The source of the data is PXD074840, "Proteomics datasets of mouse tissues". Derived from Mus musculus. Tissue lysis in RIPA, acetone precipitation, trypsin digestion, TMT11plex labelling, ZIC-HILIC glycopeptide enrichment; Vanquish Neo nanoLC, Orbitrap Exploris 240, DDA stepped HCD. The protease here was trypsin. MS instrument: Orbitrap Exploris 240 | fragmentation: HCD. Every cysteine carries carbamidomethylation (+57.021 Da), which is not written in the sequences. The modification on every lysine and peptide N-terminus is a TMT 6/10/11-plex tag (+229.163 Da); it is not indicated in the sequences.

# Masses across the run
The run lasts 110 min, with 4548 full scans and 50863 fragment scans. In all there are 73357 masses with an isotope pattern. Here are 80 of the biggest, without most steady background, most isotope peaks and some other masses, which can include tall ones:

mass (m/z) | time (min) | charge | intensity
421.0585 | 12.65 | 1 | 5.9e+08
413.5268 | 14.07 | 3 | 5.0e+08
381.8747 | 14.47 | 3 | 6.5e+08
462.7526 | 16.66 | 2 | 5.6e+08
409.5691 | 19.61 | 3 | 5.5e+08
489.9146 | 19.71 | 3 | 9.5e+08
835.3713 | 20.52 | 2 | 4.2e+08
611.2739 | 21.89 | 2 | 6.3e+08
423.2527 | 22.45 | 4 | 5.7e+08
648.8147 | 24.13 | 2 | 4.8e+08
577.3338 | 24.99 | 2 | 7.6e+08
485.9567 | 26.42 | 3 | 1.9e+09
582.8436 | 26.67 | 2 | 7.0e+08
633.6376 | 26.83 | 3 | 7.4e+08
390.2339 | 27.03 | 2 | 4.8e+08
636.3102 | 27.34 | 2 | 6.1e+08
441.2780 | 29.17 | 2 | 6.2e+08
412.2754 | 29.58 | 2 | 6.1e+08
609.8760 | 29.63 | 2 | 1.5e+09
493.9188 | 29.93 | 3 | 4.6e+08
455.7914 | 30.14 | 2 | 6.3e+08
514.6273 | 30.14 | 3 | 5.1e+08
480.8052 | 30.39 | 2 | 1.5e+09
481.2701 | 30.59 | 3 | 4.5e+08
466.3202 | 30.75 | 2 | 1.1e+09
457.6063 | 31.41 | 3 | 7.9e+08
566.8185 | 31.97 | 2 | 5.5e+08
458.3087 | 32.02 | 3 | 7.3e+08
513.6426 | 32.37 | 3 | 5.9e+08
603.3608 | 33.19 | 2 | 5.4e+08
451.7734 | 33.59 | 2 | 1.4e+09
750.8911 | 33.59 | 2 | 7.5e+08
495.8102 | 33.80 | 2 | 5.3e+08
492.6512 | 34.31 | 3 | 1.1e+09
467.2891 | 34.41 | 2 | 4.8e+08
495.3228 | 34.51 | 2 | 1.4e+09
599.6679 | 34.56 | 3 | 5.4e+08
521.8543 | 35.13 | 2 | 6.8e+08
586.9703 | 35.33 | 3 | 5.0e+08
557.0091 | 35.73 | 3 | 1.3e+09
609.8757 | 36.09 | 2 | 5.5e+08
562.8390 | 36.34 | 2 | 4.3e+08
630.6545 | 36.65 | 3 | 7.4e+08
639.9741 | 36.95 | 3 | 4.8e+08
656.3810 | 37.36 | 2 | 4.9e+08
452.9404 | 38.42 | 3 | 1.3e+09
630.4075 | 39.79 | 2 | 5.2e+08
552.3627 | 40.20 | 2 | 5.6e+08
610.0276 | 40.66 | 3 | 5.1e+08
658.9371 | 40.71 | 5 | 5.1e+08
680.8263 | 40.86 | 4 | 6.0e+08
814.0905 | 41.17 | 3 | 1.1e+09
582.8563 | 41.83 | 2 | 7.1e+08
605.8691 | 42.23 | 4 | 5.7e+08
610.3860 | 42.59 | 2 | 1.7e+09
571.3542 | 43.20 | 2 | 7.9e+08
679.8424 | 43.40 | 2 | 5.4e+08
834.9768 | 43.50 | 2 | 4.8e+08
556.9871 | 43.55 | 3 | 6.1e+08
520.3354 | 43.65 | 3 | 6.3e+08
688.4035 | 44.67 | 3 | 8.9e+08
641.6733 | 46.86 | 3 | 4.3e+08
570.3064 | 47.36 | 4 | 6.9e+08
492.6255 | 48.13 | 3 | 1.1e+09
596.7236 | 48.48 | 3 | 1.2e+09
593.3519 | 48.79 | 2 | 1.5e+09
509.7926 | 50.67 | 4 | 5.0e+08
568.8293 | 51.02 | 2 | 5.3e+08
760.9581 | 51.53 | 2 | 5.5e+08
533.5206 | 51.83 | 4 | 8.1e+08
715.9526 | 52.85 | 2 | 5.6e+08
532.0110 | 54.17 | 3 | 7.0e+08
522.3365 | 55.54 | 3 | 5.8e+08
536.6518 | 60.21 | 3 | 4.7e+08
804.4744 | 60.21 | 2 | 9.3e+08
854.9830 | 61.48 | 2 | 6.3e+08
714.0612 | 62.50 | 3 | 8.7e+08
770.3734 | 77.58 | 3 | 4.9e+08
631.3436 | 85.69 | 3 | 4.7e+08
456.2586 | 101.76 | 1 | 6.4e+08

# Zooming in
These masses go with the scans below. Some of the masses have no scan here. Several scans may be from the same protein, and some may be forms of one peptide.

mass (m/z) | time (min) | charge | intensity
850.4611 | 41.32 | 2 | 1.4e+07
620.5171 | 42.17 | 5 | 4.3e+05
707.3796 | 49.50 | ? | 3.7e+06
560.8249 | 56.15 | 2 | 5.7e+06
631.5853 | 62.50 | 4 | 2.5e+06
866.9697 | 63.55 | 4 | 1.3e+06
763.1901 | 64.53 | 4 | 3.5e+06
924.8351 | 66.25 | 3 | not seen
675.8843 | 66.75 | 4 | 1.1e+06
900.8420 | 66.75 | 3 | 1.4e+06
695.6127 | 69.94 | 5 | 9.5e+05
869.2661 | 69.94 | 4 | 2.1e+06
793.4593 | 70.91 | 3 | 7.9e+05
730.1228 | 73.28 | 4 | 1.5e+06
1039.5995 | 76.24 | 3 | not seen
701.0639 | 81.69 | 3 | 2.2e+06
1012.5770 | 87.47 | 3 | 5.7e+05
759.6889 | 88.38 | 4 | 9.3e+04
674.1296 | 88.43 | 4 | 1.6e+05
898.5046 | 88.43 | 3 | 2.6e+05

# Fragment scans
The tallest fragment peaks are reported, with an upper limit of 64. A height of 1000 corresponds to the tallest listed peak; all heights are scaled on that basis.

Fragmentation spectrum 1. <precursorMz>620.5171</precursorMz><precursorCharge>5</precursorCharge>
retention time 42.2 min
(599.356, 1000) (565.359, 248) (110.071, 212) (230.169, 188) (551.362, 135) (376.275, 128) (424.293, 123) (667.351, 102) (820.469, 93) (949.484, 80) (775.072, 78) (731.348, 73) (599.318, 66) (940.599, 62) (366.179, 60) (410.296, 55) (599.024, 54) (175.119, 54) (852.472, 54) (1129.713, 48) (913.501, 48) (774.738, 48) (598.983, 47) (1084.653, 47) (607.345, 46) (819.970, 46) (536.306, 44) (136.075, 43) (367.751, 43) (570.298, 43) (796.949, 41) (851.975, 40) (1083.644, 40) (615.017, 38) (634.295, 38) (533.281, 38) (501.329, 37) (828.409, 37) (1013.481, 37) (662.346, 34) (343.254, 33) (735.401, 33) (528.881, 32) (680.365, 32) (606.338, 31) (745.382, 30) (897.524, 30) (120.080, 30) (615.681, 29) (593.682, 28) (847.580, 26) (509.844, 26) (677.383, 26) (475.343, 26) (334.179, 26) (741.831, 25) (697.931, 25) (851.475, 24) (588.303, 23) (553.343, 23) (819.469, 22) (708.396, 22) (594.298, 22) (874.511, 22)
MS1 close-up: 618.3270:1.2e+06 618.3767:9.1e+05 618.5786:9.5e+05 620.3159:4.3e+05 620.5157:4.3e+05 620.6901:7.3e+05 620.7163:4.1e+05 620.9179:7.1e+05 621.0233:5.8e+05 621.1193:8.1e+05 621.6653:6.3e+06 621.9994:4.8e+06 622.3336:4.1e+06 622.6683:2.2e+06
Peak assignments: 175.119 = y1 +R | 594.298 = y5 | 731.348 = y6 +H | 366.179 = y6^2 | 828.409 = y7 +P | 680.365 = b4 | 662.346 = b4-H2O | 110.071 = immonium H | 120.080 = immonium F | 136.075 = immonium Y | 230.169 = tag ion
Peptide: VYMGHGGKPWVSDFNHPHYQAGR
Conf.: 60%
Source protein: Cytosolic non-specific dipeptidase (Cndp2, Q9D1A2), if the peptide is right

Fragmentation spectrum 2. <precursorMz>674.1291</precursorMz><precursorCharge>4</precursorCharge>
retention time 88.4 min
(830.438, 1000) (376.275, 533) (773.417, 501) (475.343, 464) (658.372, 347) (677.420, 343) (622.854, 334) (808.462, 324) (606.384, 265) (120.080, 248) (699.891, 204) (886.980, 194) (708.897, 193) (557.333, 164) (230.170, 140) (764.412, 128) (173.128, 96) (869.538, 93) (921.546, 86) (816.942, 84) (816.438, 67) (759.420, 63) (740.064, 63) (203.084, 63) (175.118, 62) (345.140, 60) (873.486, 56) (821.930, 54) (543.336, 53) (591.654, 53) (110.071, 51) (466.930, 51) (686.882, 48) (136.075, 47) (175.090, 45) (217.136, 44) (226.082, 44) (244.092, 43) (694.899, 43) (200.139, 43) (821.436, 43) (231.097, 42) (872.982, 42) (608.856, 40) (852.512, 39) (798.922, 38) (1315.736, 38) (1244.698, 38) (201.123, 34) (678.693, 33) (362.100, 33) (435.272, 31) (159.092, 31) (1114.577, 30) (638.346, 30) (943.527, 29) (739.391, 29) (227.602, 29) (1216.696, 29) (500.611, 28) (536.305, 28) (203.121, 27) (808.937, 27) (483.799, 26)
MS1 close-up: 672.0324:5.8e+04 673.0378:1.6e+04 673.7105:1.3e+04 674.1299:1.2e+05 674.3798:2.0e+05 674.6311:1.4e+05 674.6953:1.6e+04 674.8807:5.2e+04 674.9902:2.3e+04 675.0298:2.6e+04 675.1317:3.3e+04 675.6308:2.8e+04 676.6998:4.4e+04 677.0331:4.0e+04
Peak assignments: 376.275 = y1 +K | 475.343 = y2 +V | 606.384 = y3 +M | 677.420 = y4 +A | 808.462 = y5 +M | 921.546 = y6 +I | 869.538 = b5 | 435.272 = b5^2 | 483.799 = b6^2 +P | 557.333 = b7^2 +F | 1244.698 = b8 +M | 622.854 = b8^2 | 1315.736 = b9 +A | 658.372 = b9^2 | 708.897 = b10^2 +T | 773.417 = b11^2 +E | 830.438 = b12^2 +N | 886.980 = b13^2 +I | 943.527 = b14^2 +I | 852.512 = b5-NH3 | 699.891 = b10-H2O^2 | 764.412 = b11-H2O^2 | 821.436 = b12-H2O^2 | 821.930 = b12-NH3^2 | 175.090 = int MA-CO | 203.084 = int MA | 226.082 = int EN-H2O | 231.097 = int TE | 244.092 = int EN | 345.140 = int TEN | 120.080 = immonium F | 230.170 = tag ion
Peptide: IRQELPFMATENIIMAMVK
Conf.: 99%
Source protein: Adenylosuccinate lyase (Adsl, P54822)

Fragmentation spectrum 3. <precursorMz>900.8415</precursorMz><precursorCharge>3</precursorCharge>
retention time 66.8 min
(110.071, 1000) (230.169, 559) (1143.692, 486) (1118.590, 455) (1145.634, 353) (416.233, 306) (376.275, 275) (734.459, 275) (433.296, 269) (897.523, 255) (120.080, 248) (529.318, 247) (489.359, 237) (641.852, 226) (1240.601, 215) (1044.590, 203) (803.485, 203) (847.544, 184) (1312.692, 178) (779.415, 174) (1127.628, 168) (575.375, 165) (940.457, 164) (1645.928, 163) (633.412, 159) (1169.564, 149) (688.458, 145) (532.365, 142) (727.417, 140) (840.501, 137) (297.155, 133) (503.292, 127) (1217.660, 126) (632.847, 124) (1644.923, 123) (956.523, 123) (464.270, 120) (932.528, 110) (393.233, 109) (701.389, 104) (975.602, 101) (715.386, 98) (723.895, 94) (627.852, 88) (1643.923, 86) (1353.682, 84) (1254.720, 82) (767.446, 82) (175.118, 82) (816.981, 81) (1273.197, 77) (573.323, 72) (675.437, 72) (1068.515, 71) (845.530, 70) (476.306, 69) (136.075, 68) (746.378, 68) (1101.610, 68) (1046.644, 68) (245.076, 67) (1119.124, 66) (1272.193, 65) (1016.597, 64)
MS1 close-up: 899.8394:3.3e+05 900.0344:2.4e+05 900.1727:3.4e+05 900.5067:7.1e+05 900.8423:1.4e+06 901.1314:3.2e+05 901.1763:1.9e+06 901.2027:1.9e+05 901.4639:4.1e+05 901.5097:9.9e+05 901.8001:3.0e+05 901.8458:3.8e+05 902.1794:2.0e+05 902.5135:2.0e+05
Peak assignments: 376.275 = y1 +K | 433.296 = y2 +G | 532.365 = y3 +V | 633.412 = y4 +T | 734.459 = y5 +T | 847.544 = y6 +L | 975.602 = y7 +Q | 1046.644 = y8 +A | 1143.692 = y9 +P | 416.233 = b2 +AD | 529.318 = b3 +L | 727.417 = b5 +PT | 840.501 = b6 +L | 897.523 = b7 +G | 1044.590 = b8 +F | 1145.634 = b9 +T | 641.852 = b10^2 +H | 715.386 = b11^2 +F | 779.415 = b12^2 +Q | 1254.720 = y10-NH3 | 1127.628 = b9-H2O | 632.847 = b10-H2O^2 | 1016.597 = a8 | 297.155 = int QPA | 110.071 = immonium H | 120.080 = immonium F | 230.169 = tag ion
Peptide: ADLPTLGFTHFQPAQLTTVGK
Conf.: 99%
Source protein: Adenylosuccinate lyase (Adsl, P54822)

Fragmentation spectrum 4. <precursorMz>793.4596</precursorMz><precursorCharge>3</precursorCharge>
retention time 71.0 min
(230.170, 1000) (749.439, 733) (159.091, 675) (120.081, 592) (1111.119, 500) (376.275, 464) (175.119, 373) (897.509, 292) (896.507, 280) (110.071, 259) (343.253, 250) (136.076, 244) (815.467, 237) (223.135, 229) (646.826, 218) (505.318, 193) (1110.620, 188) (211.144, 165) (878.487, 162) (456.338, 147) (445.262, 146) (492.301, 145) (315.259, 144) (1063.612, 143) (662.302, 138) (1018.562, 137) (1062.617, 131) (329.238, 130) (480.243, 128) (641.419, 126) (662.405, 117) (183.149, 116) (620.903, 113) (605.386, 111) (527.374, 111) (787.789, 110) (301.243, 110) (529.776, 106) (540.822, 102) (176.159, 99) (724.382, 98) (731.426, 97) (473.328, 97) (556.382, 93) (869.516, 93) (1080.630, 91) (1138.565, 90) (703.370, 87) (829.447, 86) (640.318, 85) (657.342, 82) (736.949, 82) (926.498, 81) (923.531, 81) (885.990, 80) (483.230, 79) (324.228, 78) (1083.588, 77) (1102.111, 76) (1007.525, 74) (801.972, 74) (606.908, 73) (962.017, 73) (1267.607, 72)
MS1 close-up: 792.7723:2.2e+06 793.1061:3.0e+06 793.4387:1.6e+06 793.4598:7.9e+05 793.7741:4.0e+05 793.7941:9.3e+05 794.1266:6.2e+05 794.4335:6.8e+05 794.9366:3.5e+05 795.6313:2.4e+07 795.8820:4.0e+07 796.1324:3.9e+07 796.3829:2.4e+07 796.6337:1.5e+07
Peak assignments: 376.275 = y1 +K | 505.318 = y2 +E | 749.439 = y4 +PF | 878.487 = y5 +E | 1007.525 = y6 +E | 1138.565 = y7 +M | 1267.607 = y8 +E | 926.498 = y11^2 +NLK | 962.017 = y12^2 +A | 1018.562 = y13^2 +L | 343.253 = b1 +L | 456.338 = b2 +L | 527.374 = b3 +A | 641.419 = b4 +N | 556.382 = b6^2 +LK | 620.903 = b7^2 +E | 815.467 = b10^2 +MEE | 731.426 = y4-H2O | 315.259 = a1 | 787.789 = parent-NH3^3 | 120.081 = immonium F | 230.170 = tag ion
Peptide: LLANLKEMEEPFEK
Conf.: 99%
Source protein: Adenylosuccinate lyase (Adsl, P54822)
Further peaks fit a co-eluting peptide: VYIGSFWSQPLLVPDNRR, charge 3, m/z 792.77; its peaks: 175.119 = y1 | 445.262 = y3 | 492.301 = b2 | 605.386 = b3 | 657.342 = y5 | 662.405 = b4 | 896.507 = b6

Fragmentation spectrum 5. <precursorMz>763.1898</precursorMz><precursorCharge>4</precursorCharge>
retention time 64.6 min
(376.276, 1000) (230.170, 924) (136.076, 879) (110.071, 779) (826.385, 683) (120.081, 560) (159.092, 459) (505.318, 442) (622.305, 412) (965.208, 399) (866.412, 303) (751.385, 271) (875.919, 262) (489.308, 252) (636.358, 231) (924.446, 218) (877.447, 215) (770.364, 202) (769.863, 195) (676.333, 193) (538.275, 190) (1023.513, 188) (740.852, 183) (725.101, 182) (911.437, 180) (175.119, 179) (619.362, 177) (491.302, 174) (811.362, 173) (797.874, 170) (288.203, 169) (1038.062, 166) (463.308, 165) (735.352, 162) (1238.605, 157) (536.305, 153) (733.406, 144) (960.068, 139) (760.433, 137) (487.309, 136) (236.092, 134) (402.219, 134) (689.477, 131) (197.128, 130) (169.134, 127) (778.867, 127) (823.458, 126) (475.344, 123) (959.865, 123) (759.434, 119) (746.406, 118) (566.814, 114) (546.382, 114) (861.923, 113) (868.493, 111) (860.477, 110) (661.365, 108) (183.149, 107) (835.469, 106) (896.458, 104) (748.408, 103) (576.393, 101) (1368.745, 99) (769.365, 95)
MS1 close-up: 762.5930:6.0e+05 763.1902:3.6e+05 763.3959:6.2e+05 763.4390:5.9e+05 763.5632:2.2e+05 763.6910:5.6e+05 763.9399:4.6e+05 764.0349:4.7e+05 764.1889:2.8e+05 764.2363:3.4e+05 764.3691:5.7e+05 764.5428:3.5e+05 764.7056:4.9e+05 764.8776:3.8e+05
Peak assignments: 376.276 = y1 +K | 475.344 = y2 +V | 546.382 = y3 +A | 725.101 = y15^3 | 619.362 = b3 +FLE | 748.408 = b4 +E | 877.447 = b5 +E | 566.814 = b7^2 +VR | 835.469 = b17^3 | 120.081 = immonium F | 136.076 = immonium Y | 230.170 = tag ion
Peptide: FLEEEVRPLLKPYGNEMAVK
Conf.: 90%
Source protein: Adenylosuccinate lyase (Adsl, P54822)

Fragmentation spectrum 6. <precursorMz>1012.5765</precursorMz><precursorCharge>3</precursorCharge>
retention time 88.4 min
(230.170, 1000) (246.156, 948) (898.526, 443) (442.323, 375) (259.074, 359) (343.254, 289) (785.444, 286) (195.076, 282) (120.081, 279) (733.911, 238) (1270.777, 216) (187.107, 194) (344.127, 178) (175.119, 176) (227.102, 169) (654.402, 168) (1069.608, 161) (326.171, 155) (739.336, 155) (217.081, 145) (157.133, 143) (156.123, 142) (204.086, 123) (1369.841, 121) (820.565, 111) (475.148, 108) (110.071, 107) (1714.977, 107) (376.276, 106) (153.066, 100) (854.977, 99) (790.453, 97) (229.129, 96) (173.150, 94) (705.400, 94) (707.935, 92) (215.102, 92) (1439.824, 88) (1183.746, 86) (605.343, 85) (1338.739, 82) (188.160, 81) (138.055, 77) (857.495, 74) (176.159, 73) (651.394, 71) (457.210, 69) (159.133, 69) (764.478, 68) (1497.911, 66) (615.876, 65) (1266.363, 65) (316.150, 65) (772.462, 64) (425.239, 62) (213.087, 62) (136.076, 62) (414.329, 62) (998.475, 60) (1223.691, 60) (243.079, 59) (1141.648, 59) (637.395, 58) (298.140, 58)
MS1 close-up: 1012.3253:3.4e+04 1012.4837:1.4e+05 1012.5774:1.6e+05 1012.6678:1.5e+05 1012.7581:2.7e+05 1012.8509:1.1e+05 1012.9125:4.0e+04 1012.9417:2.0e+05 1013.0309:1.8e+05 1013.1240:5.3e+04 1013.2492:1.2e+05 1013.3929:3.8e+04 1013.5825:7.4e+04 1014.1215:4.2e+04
Peak assignments: 376.276 = y1 +K | 820.565 = y3 +SK | 1183.746 = y6 +SYL | 1270.777 = y7 +S | 1369.841 = y8 +V | 1497.911 = y9 +Q | 857.495 = y11^2 +SE | 1069.608 = y15^2 | 343.254 = b1 +L | 442.323 = b2 +V | 654.402 = b4 +PD | 785.444 = b5 +M | 898.526 = b6 +I | 1223.691 = b9 +PEV | 1338.739 = y20-NH3^2 | 414.329 = a2 | 298.140 = int VSE-H2O | 316.150 = int VSE | 326.171 = int PEV | 344.127 = int PDM | 425.239 = int PEVV | 457.210 = int PDMI | 136.076 = immonium Y | 230.170 = tag ion
Peptide: LVPDMIPEVVSEQVSSYLSKK
Conf.: 99%
Source protein: Cytosolic non-specific dipeptidase (Cndp2, Q9D1A2)

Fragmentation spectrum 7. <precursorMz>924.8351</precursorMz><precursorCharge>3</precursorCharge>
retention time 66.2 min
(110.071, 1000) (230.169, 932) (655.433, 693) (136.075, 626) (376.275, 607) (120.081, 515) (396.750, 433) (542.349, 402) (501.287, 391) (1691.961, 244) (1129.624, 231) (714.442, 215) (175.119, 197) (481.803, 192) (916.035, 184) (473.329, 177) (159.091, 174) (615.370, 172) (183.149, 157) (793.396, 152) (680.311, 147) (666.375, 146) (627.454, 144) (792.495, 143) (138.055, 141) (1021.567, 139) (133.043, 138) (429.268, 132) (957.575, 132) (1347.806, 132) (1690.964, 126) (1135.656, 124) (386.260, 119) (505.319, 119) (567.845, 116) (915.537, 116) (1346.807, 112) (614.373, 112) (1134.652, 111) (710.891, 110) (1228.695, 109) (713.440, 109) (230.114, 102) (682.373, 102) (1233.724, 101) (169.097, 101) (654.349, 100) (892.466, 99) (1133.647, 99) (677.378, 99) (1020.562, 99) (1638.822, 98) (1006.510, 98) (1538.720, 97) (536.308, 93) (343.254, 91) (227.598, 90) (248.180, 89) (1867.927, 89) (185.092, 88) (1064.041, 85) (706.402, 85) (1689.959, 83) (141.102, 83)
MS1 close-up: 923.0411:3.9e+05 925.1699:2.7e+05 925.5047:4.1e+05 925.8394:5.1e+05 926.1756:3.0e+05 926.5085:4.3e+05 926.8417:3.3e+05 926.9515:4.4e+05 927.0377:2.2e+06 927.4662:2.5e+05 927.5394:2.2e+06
Peak assignments: 175.119 = y1 +R | 627.454 = y5 | 957.575 = y8 +NTD | 1129.624 = y10 +GD | 1228.695 = y11 +V | 1638.822 = y14 +SCY | 1867.927 = y17 +GAT | 429.268 = b3 +AAG | 542.349 = b4 +I | 655.433 = b5 +I | 792.495 = b6 +H | 396.750 = b6^2 | 481.803 = b8^2 +LG | 567.845 = b10^2 +AT | 682.373 = b12-H2O^2 | 230.114 = int GAT | 110.071 = immonium H | 133.043 = immonium C(cam) | 136.075 = immonium Y | 230.169 = tag ion
Peptide: AAGIIHLGATSCYVGDNTDLIILR
Conf.: 99%
Source protein: Adenylosuccinate lyase (Adsl, P54822)

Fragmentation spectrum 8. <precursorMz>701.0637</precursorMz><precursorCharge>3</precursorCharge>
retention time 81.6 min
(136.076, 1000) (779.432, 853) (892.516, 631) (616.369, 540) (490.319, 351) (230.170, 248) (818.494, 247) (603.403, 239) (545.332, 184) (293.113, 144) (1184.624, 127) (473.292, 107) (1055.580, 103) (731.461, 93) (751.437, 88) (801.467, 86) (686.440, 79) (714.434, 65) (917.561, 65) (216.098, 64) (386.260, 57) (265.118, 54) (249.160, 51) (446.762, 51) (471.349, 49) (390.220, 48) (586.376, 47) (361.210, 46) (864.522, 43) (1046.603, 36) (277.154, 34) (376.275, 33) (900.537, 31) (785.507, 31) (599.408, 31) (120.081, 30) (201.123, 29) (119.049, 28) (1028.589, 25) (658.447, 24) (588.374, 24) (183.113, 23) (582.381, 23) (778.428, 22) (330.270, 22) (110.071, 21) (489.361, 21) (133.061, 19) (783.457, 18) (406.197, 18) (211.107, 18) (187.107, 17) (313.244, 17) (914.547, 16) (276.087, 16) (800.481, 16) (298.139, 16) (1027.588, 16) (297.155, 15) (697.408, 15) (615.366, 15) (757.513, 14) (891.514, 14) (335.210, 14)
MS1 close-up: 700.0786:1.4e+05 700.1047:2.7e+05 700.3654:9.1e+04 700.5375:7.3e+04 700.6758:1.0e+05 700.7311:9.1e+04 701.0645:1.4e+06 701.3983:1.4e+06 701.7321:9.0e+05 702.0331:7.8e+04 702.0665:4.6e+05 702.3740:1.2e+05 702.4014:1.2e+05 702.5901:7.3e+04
Peak assignments: 133.061 = y1 +N | 490.319 = y2 +K | 603.403 = y3 +L | 731.461 = y4 +Q | 818.494 = y5 +S | 917.561 = y6 +V | 1046.603 = y7 +E | 361.210 = b1 +M | 545.332 = b3 +LA | 616.369 = b4 +A | 779.432 = b5 +Y | 892.516 = b6 +L | 1055.580 = b7 +Y | 1184.624 = b8 +E | 473.292 = y2-NH3 | 586.376 = y3-NH3 | 714.434 = y4-NH3 | 800.481 = y5-H2O | 801.467 = y5-NH3 | 900.537 = y6-NH3 | 1028.589 = y7-H2O | 588.374 = a4 | 751.437 = a5 | 864.522 = a6 | 1027.588 = a7 | 187.107 = int VS | 216.098 = int SQ | 249.160 = int YL-CO | 265.118 = int YE-CO | 277.154 = int YL | 293.113 = int YE | 406.197 = int LYE | 471.349 = int LK | 599.408 = int QLK | 686.440 = int SQLK | 136.076 = immonium Y | 230.170 = tag ion
Peptide: MLAAYLYEVSQLKN
Conf.: 99%
Source protein: Cytosolic non-specific dipeptidase (Cndp2, Q9D1A2)

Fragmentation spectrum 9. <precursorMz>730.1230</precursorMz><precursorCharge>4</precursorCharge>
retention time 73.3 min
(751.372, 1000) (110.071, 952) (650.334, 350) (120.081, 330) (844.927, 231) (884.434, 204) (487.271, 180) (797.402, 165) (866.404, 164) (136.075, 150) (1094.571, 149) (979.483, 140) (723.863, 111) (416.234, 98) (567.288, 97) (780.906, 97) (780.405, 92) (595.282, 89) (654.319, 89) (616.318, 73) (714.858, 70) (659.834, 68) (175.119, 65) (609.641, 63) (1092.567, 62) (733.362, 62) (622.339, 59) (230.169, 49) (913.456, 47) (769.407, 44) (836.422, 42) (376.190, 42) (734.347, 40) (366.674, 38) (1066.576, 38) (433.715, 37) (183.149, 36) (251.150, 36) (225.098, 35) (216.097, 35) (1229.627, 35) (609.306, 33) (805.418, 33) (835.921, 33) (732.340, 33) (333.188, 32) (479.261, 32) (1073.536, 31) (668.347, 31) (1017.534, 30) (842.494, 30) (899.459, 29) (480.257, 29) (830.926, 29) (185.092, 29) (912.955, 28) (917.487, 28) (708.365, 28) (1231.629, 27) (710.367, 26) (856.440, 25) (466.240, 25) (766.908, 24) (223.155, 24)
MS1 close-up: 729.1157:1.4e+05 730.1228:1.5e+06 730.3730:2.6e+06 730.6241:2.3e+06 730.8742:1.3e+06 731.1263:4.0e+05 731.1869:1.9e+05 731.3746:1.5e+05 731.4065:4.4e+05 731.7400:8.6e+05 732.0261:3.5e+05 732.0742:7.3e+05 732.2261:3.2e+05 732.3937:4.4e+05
Peak assignments: 175.119 = y1 +R | 333.188 = y3 +TG | 480.257 = y4 +F | 567.288 = y5 +S | 654.319 = y6 +S | 751.372 = y7 +P | 376.190 = y7^2 | 866.404 = y8 +D | 979.483 = y9 +L | 1092.567 = y10 +L | 1229.627 = y11 +H | 416.234 = b2 +AD | 487.271 = b3 +A | 650.334 = b4 +Y | 797.402 = b5 +F | 884.434 = b6 +S | 1094.571 = b8 +PI | 1231.629 = b9 +H | 616.318 = b9^2 | 659.834 = b10^2 +S | 723.863 = b11^2 +Q | 780.405 = b12^2 +L | 844.927 = b13^2 +E | 913.456 = b14^2 +H | 609.306 = b14^3 | 733.362 = y7-H2O | 734.347 = y7-NH3 | 714.858 = b11-H2O^2 | 835.921 = b13-H2O^2 | 622.339 = a4 | 769.407 = a5 | 856.440 = a6 | 1066.576 = a8 | 185.092 = int SP | 216.097 = int SQ | 223.155 = int IH-CO | 225.098 = int HS | 251.150 = int IH | 466.240 = int IHSQ | 479.261 = int HLLD | 110.071 = immonium H | 120.081 = immonium F | 136.075 = immonium Y | 230.169 = tag ion | 609.641 = b14^3 13C | 780.906 = b12^2 13C | 836.422 = b13-H2O^2 13C
Peptide: ADAYFSPIHSQLEHLLDPSSFTGR
Conf.: 99%
Source protein: Adenylosuccinate lyase (Adsl, P54822)

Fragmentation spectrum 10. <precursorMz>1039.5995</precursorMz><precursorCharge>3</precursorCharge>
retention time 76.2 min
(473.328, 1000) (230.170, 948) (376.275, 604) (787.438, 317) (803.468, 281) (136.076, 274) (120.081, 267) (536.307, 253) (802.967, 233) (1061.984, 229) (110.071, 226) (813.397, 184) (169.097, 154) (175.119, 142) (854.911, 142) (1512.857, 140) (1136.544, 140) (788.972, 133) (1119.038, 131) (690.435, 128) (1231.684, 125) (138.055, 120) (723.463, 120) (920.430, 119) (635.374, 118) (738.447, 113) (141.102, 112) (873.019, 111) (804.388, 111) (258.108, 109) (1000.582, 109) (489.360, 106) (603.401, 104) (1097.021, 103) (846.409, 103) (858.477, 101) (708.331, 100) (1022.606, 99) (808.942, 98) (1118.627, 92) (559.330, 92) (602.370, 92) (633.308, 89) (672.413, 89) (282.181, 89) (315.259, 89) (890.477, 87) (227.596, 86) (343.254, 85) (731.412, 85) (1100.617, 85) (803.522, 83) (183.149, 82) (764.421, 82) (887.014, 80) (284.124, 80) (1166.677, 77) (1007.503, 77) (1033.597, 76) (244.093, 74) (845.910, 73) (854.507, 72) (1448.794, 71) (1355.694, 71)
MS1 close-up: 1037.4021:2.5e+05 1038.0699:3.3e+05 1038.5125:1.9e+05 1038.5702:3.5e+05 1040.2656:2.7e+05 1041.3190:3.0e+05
Peak assignments: 376.275 = y1 +K | 489.360 = y2 +L | 603.401 = y3 +N | 690.435 = y4 +S | 803.522 = y5 +L | 1231.684 = y9 | 1512.857 = y12 +PAL | 343.254 = b1 +I | 559.330 = b3 +SE | 672.413 = b4 +L | 787.438 = b5 +D | 858.477 = b6 +A | 1118.627 = b8 +FL | 738.447 = b9^2 +K | 802.967 = b10^2 +E | 887.014 = b12^2 +PA | 1000.582 = b14^2 +LN | 1100.617 = b16^2 +EA | 315.259 = a1 | 1033.597 = parent-H2O^3 | 282.181 = int PAL | 120.081 = immonium F | 230.170 = tag ion | 803.468 = b10^2 13C
Peptide: ISELDAFLKEPALNEANLSNLK
Conf.: 99%
Source protein: Proteasome activator complex subunit 1 (Psme1, P97371)

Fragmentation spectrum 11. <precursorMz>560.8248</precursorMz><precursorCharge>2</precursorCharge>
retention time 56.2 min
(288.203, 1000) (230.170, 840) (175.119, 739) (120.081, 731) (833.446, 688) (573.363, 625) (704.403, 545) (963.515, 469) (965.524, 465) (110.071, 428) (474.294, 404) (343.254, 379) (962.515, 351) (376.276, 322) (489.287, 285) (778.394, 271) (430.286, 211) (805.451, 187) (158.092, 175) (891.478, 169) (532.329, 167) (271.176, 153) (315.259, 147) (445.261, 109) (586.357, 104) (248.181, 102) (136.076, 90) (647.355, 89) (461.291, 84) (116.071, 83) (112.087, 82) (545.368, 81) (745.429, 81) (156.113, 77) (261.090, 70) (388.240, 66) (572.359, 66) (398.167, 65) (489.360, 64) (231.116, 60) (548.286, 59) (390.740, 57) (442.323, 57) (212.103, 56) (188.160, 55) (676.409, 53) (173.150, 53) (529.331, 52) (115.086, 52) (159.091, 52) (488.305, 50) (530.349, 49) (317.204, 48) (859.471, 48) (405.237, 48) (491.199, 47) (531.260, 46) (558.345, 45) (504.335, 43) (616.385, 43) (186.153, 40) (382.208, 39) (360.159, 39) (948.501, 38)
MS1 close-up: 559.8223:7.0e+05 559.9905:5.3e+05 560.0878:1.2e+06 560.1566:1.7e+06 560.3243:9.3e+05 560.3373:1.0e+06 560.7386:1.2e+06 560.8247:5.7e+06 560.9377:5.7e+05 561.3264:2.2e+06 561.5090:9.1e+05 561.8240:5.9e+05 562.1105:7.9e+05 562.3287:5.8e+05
Peak assignments: 175.119 = y1 +R | 288.203 = y2 +I | 548.286 = y4 +ME | 647.355 = y5 +V | 778.394 = y6 +M | 343.254 = b1 +L | 474.294 = b2 +M | 573.363 = b3 +V | 704.403 = b4 +M | 833.446 = b5 +E | 158.092 = y1-NH3 | 271.176 = y2-NH3 | 531.260 = y4-NH3 | 315.259 = a1 | 545.368 = a3 | 676.409 = a4 | 805.451 = a5 | 231.116 = int MV | 261.090 = int ME | 360.159 = int VME | 491.199 = int MVME | 112.087 = immonium R-NH3 | 230.170 = tag ion
Peptide: LMVMEIR
Conf.: 99%
Source protein: Proteasome activator complex subunit 1 (Psme1, P97371)

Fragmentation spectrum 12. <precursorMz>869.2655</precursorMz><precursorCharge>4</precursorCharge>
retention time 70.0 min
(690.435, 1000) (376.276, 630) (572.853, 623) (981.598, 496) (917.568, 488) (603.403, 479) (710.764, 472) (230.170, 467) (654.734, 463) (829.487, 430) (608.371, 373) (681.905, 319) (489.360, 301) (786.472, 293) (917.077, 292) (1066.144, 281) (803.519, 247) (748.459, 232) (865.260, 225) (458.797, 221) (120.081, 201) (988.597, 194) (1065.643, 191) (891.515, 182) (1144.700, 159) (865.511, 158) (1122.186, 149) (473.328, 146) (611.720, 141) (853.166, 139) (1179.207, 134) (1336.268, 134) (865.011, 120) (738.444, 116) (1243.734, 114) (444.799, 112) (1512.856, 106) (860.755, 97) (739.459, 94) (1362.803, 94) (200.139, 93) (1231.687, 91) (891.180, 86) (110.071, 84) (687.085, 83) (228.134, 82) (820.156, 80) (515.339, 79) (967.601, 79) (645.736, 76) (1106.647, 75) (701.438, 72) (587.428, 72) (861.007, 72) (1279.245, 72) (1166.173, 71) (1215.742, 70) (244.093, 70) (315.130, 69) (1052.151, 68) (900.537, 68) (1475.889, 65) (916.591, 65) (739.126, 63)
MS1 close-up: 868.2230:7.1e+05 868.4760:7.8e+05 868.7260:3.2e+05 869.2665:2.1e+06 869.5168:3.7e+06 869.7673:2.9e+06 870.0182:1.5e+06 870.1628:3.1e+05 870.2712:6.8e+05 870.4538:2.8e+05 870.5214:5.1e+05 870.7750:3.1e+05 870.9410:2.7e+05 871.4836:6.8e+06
Against scan 10, this peptide measures about 357.26 Da heavier. The peaks in common include scan 10's y1, y2, y3, y4, y5, y9 and y12. Shifted by that mass, divided by the ion's charge: scan 10's b3 to 916.591 (b4 here), b5 to 1144.700 (b6 here), b6 to 1215.742 (b7 here), b8 to 1475.889 (b9 here), b9^2 to 917.077 (b10^2 here).
Peak assignments: 376.276 = y1 +K | 489.360 = y2 +L | 603.403 = y3 +N | 690.435 = y4 +S | 803.519 = y5 +L | 917.568 = y6 +N | 988.597 = y7 +A | 1231.687 = y9 +NE | 1512.856 = y12 +PAL | 587.428 = b1 +K | 916.591 = b4 +ISE | 458.797 = b4^2 | 515.339 = b5^2 +L | 1144.700 = b6 +D | 572.853 = b6^2 | 1215.742 = b7 +A | 608.371 = b7^2 | 1362.803 = b8 +F | 681.905 = b8^2 | 1475.889 = b9 +L | 738.444 = b9^2 | 917.077 = b10^2 +K | 611.720 = b10^3 | 981.598 = b11^2 +E | 654.734 = b11^3 | 687.085 = b12^3 +P | 1065.643 = b13^2 +A | 710.764 = b13^3 | 1122.186 = b14^2 +L | 748.459 = b14^3 | 1179.207 = b15^2 +N | 786.472 = b15^3 | 1243.734 = b16^2 +E | 829.487 = b16^3 | 1279.245 = b17^2 +A | 853.166 = b17^3 | 1336.268 = b18^2 +N | 891.180 = b18^3 | 900.537 = y6-NH3 | 865.011 = parent-NH3^4 | 200.139 = int LN-CO | 228.134 = int LN | 244.093 = int NE | 315.130 = int NEA | 120.081 = immonium F | 230.170 = tag ion | 865.260 = parent-NH3^4 13C | 865.511 = parent-NH3^4 13C2 | 891.515 = b18^3 13C | 1066.144 = b13^2 13C
Peptide: KISELDAFLKEPALNEANLSNLK
Conf.: 99%
Source protein: Proteasome activator complex subunit 1 (Psme1, P97371)

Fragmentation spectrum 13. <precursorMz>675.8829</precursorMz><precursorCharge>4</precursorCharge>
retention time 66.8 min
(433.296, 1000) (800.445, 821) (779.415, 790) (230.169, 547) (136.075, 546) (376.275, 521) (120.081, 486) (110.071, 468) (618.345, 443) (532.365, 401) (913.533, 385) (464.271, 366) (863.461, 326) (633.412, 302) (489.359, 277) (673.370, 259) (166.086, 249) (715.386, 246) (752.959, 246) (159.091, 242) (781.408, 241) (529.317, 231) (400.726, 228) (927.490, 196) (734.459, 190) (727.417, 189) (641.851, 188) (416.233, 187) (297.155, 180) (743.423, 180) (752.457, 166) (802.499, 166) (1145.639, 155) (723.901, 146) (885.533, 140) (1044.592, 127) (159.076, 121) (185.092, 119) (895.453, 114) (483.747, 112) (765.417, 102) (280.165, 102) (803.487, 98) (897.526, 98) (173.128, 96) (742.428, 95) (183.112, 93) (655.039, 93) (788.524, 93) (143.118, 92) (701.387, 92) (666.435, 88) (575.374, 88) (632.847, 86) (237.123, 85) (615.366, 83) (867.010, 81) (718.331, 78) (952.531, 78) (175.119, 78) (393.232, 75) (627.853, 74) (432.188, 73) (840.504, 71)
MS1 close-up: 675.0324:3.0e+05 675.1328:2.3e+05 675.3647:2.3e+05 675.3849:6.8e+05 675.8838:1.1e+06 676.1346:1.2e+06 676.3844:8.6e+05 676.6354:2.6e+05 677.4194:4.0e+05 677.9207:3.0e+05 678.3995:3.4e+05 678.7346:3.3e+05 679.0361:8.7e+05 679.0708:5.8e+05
The same neutral mass as scan 3, in a different charge state and at about the same time. Recurring here: that scan's b10^2, b11^2, b12^2, y1, y2, y3, y4 and y5.
Peak assignments: 376.275 = y1 +K | 433.296 = y2 +G | 532.365 = y3 +V | 633.412 = y4 +T | 734.459 = y5 +T | 416.233 = b2 +AD | 529.317 = b3 +L | 727.417 = b5 +PT | 840.504 = b6 +L | 897.526 = b7 +G | 1044.592 = b8 +F | 1145.639 = b9 +T | 641.851 = b10^2 +H | 715.386 = b11^2 +F | 779.415 = b12^2 +Q | 863.461 = b14^2 +PA | 927.490 = b15^2 +Q | 632.847 = b10-H2O^2 | 297.155 = int QPA | 110.071 = immonium H | 120.081 = immonium F | 230.169 = tag ion
Peptide: ADLPTLGFTHFQPAQLTTVGK
Conf.: 99%
Source protein: Adenylosuccinate lyase (Adsl, P54822)

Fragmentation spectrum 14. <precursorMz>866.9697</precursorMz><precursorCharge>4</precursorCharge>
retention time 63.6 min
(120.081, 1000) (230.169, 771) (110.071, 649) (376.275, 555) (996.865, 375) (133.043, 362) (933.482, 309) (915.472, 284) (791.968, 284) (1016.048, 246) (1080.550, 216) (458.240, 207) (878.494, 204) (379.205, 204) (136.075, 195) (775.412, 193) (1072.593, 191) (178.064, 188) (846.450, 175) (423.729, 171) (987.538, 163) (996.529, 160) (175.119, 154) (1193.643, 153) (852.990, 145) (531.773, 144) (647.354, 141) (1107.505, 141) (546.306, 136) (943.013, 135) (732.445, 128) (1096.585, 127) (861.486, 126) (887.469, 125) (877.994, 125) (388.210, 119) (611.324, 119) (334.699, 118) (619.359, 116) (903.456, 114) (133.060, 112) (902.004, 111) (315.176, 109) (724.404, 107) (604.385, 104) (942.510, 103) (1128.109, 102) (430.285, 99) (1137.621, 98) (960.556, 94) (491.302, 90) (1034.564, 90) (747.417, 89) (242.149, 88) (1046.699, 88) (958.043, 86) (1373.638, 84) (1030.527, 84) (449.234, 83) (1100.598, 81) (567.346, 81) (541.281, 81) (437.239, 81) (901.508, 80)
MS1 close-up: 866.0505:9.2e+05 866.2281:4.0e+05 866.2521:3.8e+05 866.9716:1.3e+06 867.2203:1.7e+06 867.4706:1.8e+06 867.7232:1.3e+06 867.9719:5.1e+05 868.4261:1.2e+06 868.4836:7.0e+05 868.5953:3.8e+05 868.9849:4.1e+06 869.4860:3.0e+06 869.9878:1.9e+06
Peak assignments: 376.275 = y1 +K | 491.302 = y2 +D | 604.385 = y3 +L | 732.445 = y4 +Q | 861.486 = y5 +E | 960.556 = y6 +V | 791.968 = y9^2 +HQK | 877.994 = y11^2 +GD | 942.510 = y12^2 +E | 1016.048 = y13^2 +F | 1072.593 = y14^2 +L | 546.306 = b4 | 647.354 = b5 +T | 775.412 = b6 +Q | 846.450 = b7 +A | 933.482 = b8 +S | 1080.550 = b9 +F | 1193.643 = b10 +L | 1030.527 = b24^3 | 1128.109 = y15-NH3^2 | 915.472 = b8-H2O | 619.359 = a5 | 747.417 = a6 | 242.149 = int LQ | 110.071 = immonium H | 120.081 = immonium F | 230.169 = tag ion | 878.494 = y11^2 13C | 943.013 = y12^2 13C
Peptide: GTTGTQASFLQLFEGDHQKVEQLDK
Conf.: 99%
Source protein: Adenylosuccinate lyase (Adsl, P54822)

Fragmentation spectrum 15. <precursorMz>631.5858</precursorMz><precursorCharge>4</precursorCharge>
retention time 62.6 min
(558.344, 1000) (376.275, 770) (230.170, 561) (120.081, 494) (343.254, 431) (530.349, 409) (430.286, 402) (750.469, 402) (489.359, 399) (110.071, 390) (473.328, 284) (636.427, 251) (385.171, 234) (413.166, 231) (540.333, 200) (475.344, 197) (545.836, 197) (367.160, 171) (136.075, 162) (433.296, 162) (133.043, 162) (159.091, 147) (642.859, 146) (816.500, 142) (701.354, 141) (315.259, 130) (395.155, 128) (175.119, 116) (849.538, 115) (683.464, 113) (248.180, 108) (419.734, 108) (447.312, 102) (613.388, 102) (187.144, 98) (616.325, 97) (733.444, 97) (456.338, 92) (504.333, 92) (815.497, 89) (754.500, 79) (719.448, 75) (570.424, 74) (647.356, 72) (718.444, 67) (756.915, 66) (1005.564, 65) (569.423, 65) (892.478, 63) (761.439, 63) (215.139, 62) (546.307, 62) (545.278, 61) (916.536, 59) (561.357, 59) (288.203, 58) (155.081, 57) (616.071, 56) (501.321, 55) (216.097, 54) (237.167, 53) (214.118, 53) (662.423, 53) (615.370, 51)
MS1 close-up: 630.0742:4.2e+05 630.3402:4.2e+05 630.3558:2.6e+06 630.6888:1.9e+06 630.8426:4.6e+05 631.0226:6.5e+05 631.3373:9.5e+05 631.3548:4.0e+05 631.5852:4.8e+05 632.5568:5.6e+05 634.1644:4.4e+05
Compared with scan 14, this peptide measures about 941.54 Da lighter. Recurring here: that scan's b4, b5 and y1. Moved by the same mass, divided by the ion's charge: scan 14's y13^2 to 545.278 (y7^2 here).
Peak assignments: 376.275 = y1 +K | 504.333 = y2 +Q | 545.278 = y7^2 | 546.307 = b4 | 647.356 = b5 +T | 110.071 = immonium H | 120.081 = immonium F | 230.170 = tag ion
Peptide: GTTGTQASFLQLFEGDHQK
Conf.: 90%
Source protein: Adenylosuccinate lyase (Adsl, P54822)
Further peaks fit a co-eluting peptide: ILLNACCPGWVK, charge 3, m/z 630.36; its peaks: 456.338 = b2 | 475.344 = y2 | 569.423 = b3 | 683.464 = b4 | 718.444 = y4 | 754.500 = b5 | 815.497 = y5

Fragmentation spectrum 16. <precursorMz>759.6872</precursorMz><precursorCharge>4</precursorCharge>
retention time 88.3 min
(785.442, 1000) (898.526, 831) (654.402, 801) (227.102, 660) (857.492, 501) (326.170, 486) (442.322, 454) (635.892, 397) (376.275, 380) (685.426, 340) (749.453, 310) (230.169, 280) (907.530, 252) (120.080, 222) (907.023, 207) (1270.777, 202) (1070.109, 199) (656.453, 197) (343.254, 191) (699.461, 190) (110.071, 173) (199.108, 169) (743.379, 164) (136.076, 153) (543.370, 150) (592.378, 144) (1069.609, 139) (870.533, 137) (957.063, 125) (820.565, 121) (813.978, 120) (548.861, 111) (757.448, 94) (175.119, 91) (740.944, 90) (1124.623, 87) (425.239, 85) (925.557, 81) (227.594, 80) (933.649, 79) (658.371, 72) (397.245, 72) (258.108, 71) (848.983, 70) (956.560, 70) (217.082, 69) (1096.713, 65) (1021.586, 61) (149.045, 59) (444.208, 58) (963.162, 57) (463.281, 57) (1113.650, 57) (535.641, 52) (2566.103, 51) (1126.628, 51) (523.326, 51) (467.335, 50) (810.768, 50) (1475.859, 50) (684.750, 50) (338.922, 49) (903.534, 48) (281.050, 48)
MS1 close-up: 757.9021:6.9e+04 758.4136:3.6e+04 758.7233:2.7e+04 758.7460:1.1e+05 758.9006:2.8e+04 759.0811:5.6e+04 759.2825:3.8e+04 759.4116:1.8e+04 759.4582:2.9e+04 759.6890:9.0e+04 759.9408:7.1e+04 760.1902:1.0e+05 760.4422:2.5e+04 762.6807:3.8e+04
The same neutral mass as scan 6, in a different charge state and at about the same time. The peaks in common include that scan's b4, b5, b6, y1, y3, y7, y11^2 and y15^2.
Peak assignments: 376.275 = y1 +K | 820.565 = y3 +SK | 933.649 = y4 +L | 1096.713 = y5 +Y | 548.861 = y5^2 | 592.378 = y6^2 +S | 1270.777 = y7 +S | 635.892 = y7^2 | 685.426 = y8^2 +V | 749.453 = y9^2 +Q | 813.978 = y10^2 +E | 857.492 = y11^2 +S | 907.023 = y12^2 +V | 956.560 = y13^2 +V | 1069.609 = y15^2 +PE | 343.254 = b1 +L | 442.322 = b2 +V | 654.402 = b4 +PD | 785.442 = b5 +M | 898.526 = b6 +I | 1124.623 = b8 +PE | 740.944 = y9-NH3^2 | 848.983 = y11-NH3^2 | 757.448 = a5 | 870.533 = a6 | 199.108 = int PE-CO | 217.082 = int SE | 227.102 = int PE | 258.108 = int EQ | 326.170 = int PEV | 425.239 = int PEVV | 444.208 = int VSEQ | 136.076 = immonium Y | 230.169 = tag ion | 907.530 = y12^2 13C | 957.063 = y13^2 13C | 1070.109 = y15^2 13C
Peptide: LVPDMIPEVVSEQVSSYLSKK
Conf.: 99%
Source protein: Cytosolic non-specific dipeptidase (Cndp2, Q9D1A2)

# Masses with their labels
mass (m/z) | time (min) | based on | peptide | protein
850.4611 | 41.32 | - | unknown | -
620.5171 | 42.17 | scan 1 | VYMGHGGKPWVSDFNHPHYQAGR (uncertain) | Cndp2, if the peptide is right
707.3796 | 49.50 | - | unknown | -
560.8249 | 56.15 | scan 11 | LMVMEIR | Psme1
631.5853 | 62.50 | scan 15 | GTTGTQASFLQLFEGDHQK | Adsl
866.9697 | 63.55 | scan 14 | GTTGTQASFLQLFEGDHQKVEQLDK | Adsl
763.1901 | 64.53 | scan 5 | FLEEEVRPLLKPYGNEMAVK | Adsl
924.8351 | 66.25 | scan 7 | AAGIIHLGATSCYVGDNTDLIILR | Adsl
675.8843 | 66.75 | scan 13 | ADLPTLGFTHFQPAQLTTVGK | Adsl
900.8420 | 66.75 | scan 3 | ADLPTLGFTHFQPAQLTTVGK | Adsl
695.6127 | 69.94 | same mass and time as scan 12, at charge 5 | KISELDAFLKEPALNEANLSNLK | Psme1
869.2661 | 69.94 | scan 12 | KISELDAFLKEPALNEANLSNLK | Psme1
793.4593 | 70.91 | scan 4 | LLANLKEMEEPFEK | Adsl
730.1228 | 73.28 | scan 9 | ADAYFSPIHSQLEHLLDPSSFTGR | Adsl
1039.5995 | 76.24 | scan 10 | ISELDAFLKEPALNEANLSNLK | Psme1
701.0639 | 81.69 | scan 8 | MLAAYLYEVSQLKN | Cndp2
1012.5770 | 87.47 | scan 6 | LVPDMIPEVVSEQVSSYLSKK | Cndp2
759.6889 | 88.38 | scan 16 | LVPDMIPEVVSEQVSSYLSKK | Cndp2
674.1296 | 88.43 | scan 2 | IRQELPFMATENIIMAMVK | Adsl
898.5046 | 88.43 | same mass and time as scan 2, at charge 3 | IRQELPFMATENIIMAMVK | Adsl

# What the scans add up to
- Scans 2, 3, 4, 5, 7, 9, 13, 14 and 15: 8 peptides of Adenylosuccinate lyase (Adsl, P54822). These scans cover residues 102-125, 150-170, 200-224, 271-284, 373-391, 429-452 and 460-479 of its 484 residues.
- Scans 6, 8 and 16: 2 peptides of Cytosolic non-specific dipeptidase (Cndp2, Q9D1A2). These scans cover residues 344-364 and 462-475 of its 475 residues. Scan 1 may belong here too.
- Scans 10, 11 and 12: 3 peptides of Proteasome activator complex subunit 1 (Psme1, P97371). These scans cover residues 36-58 and 214-220 of its 249 residues.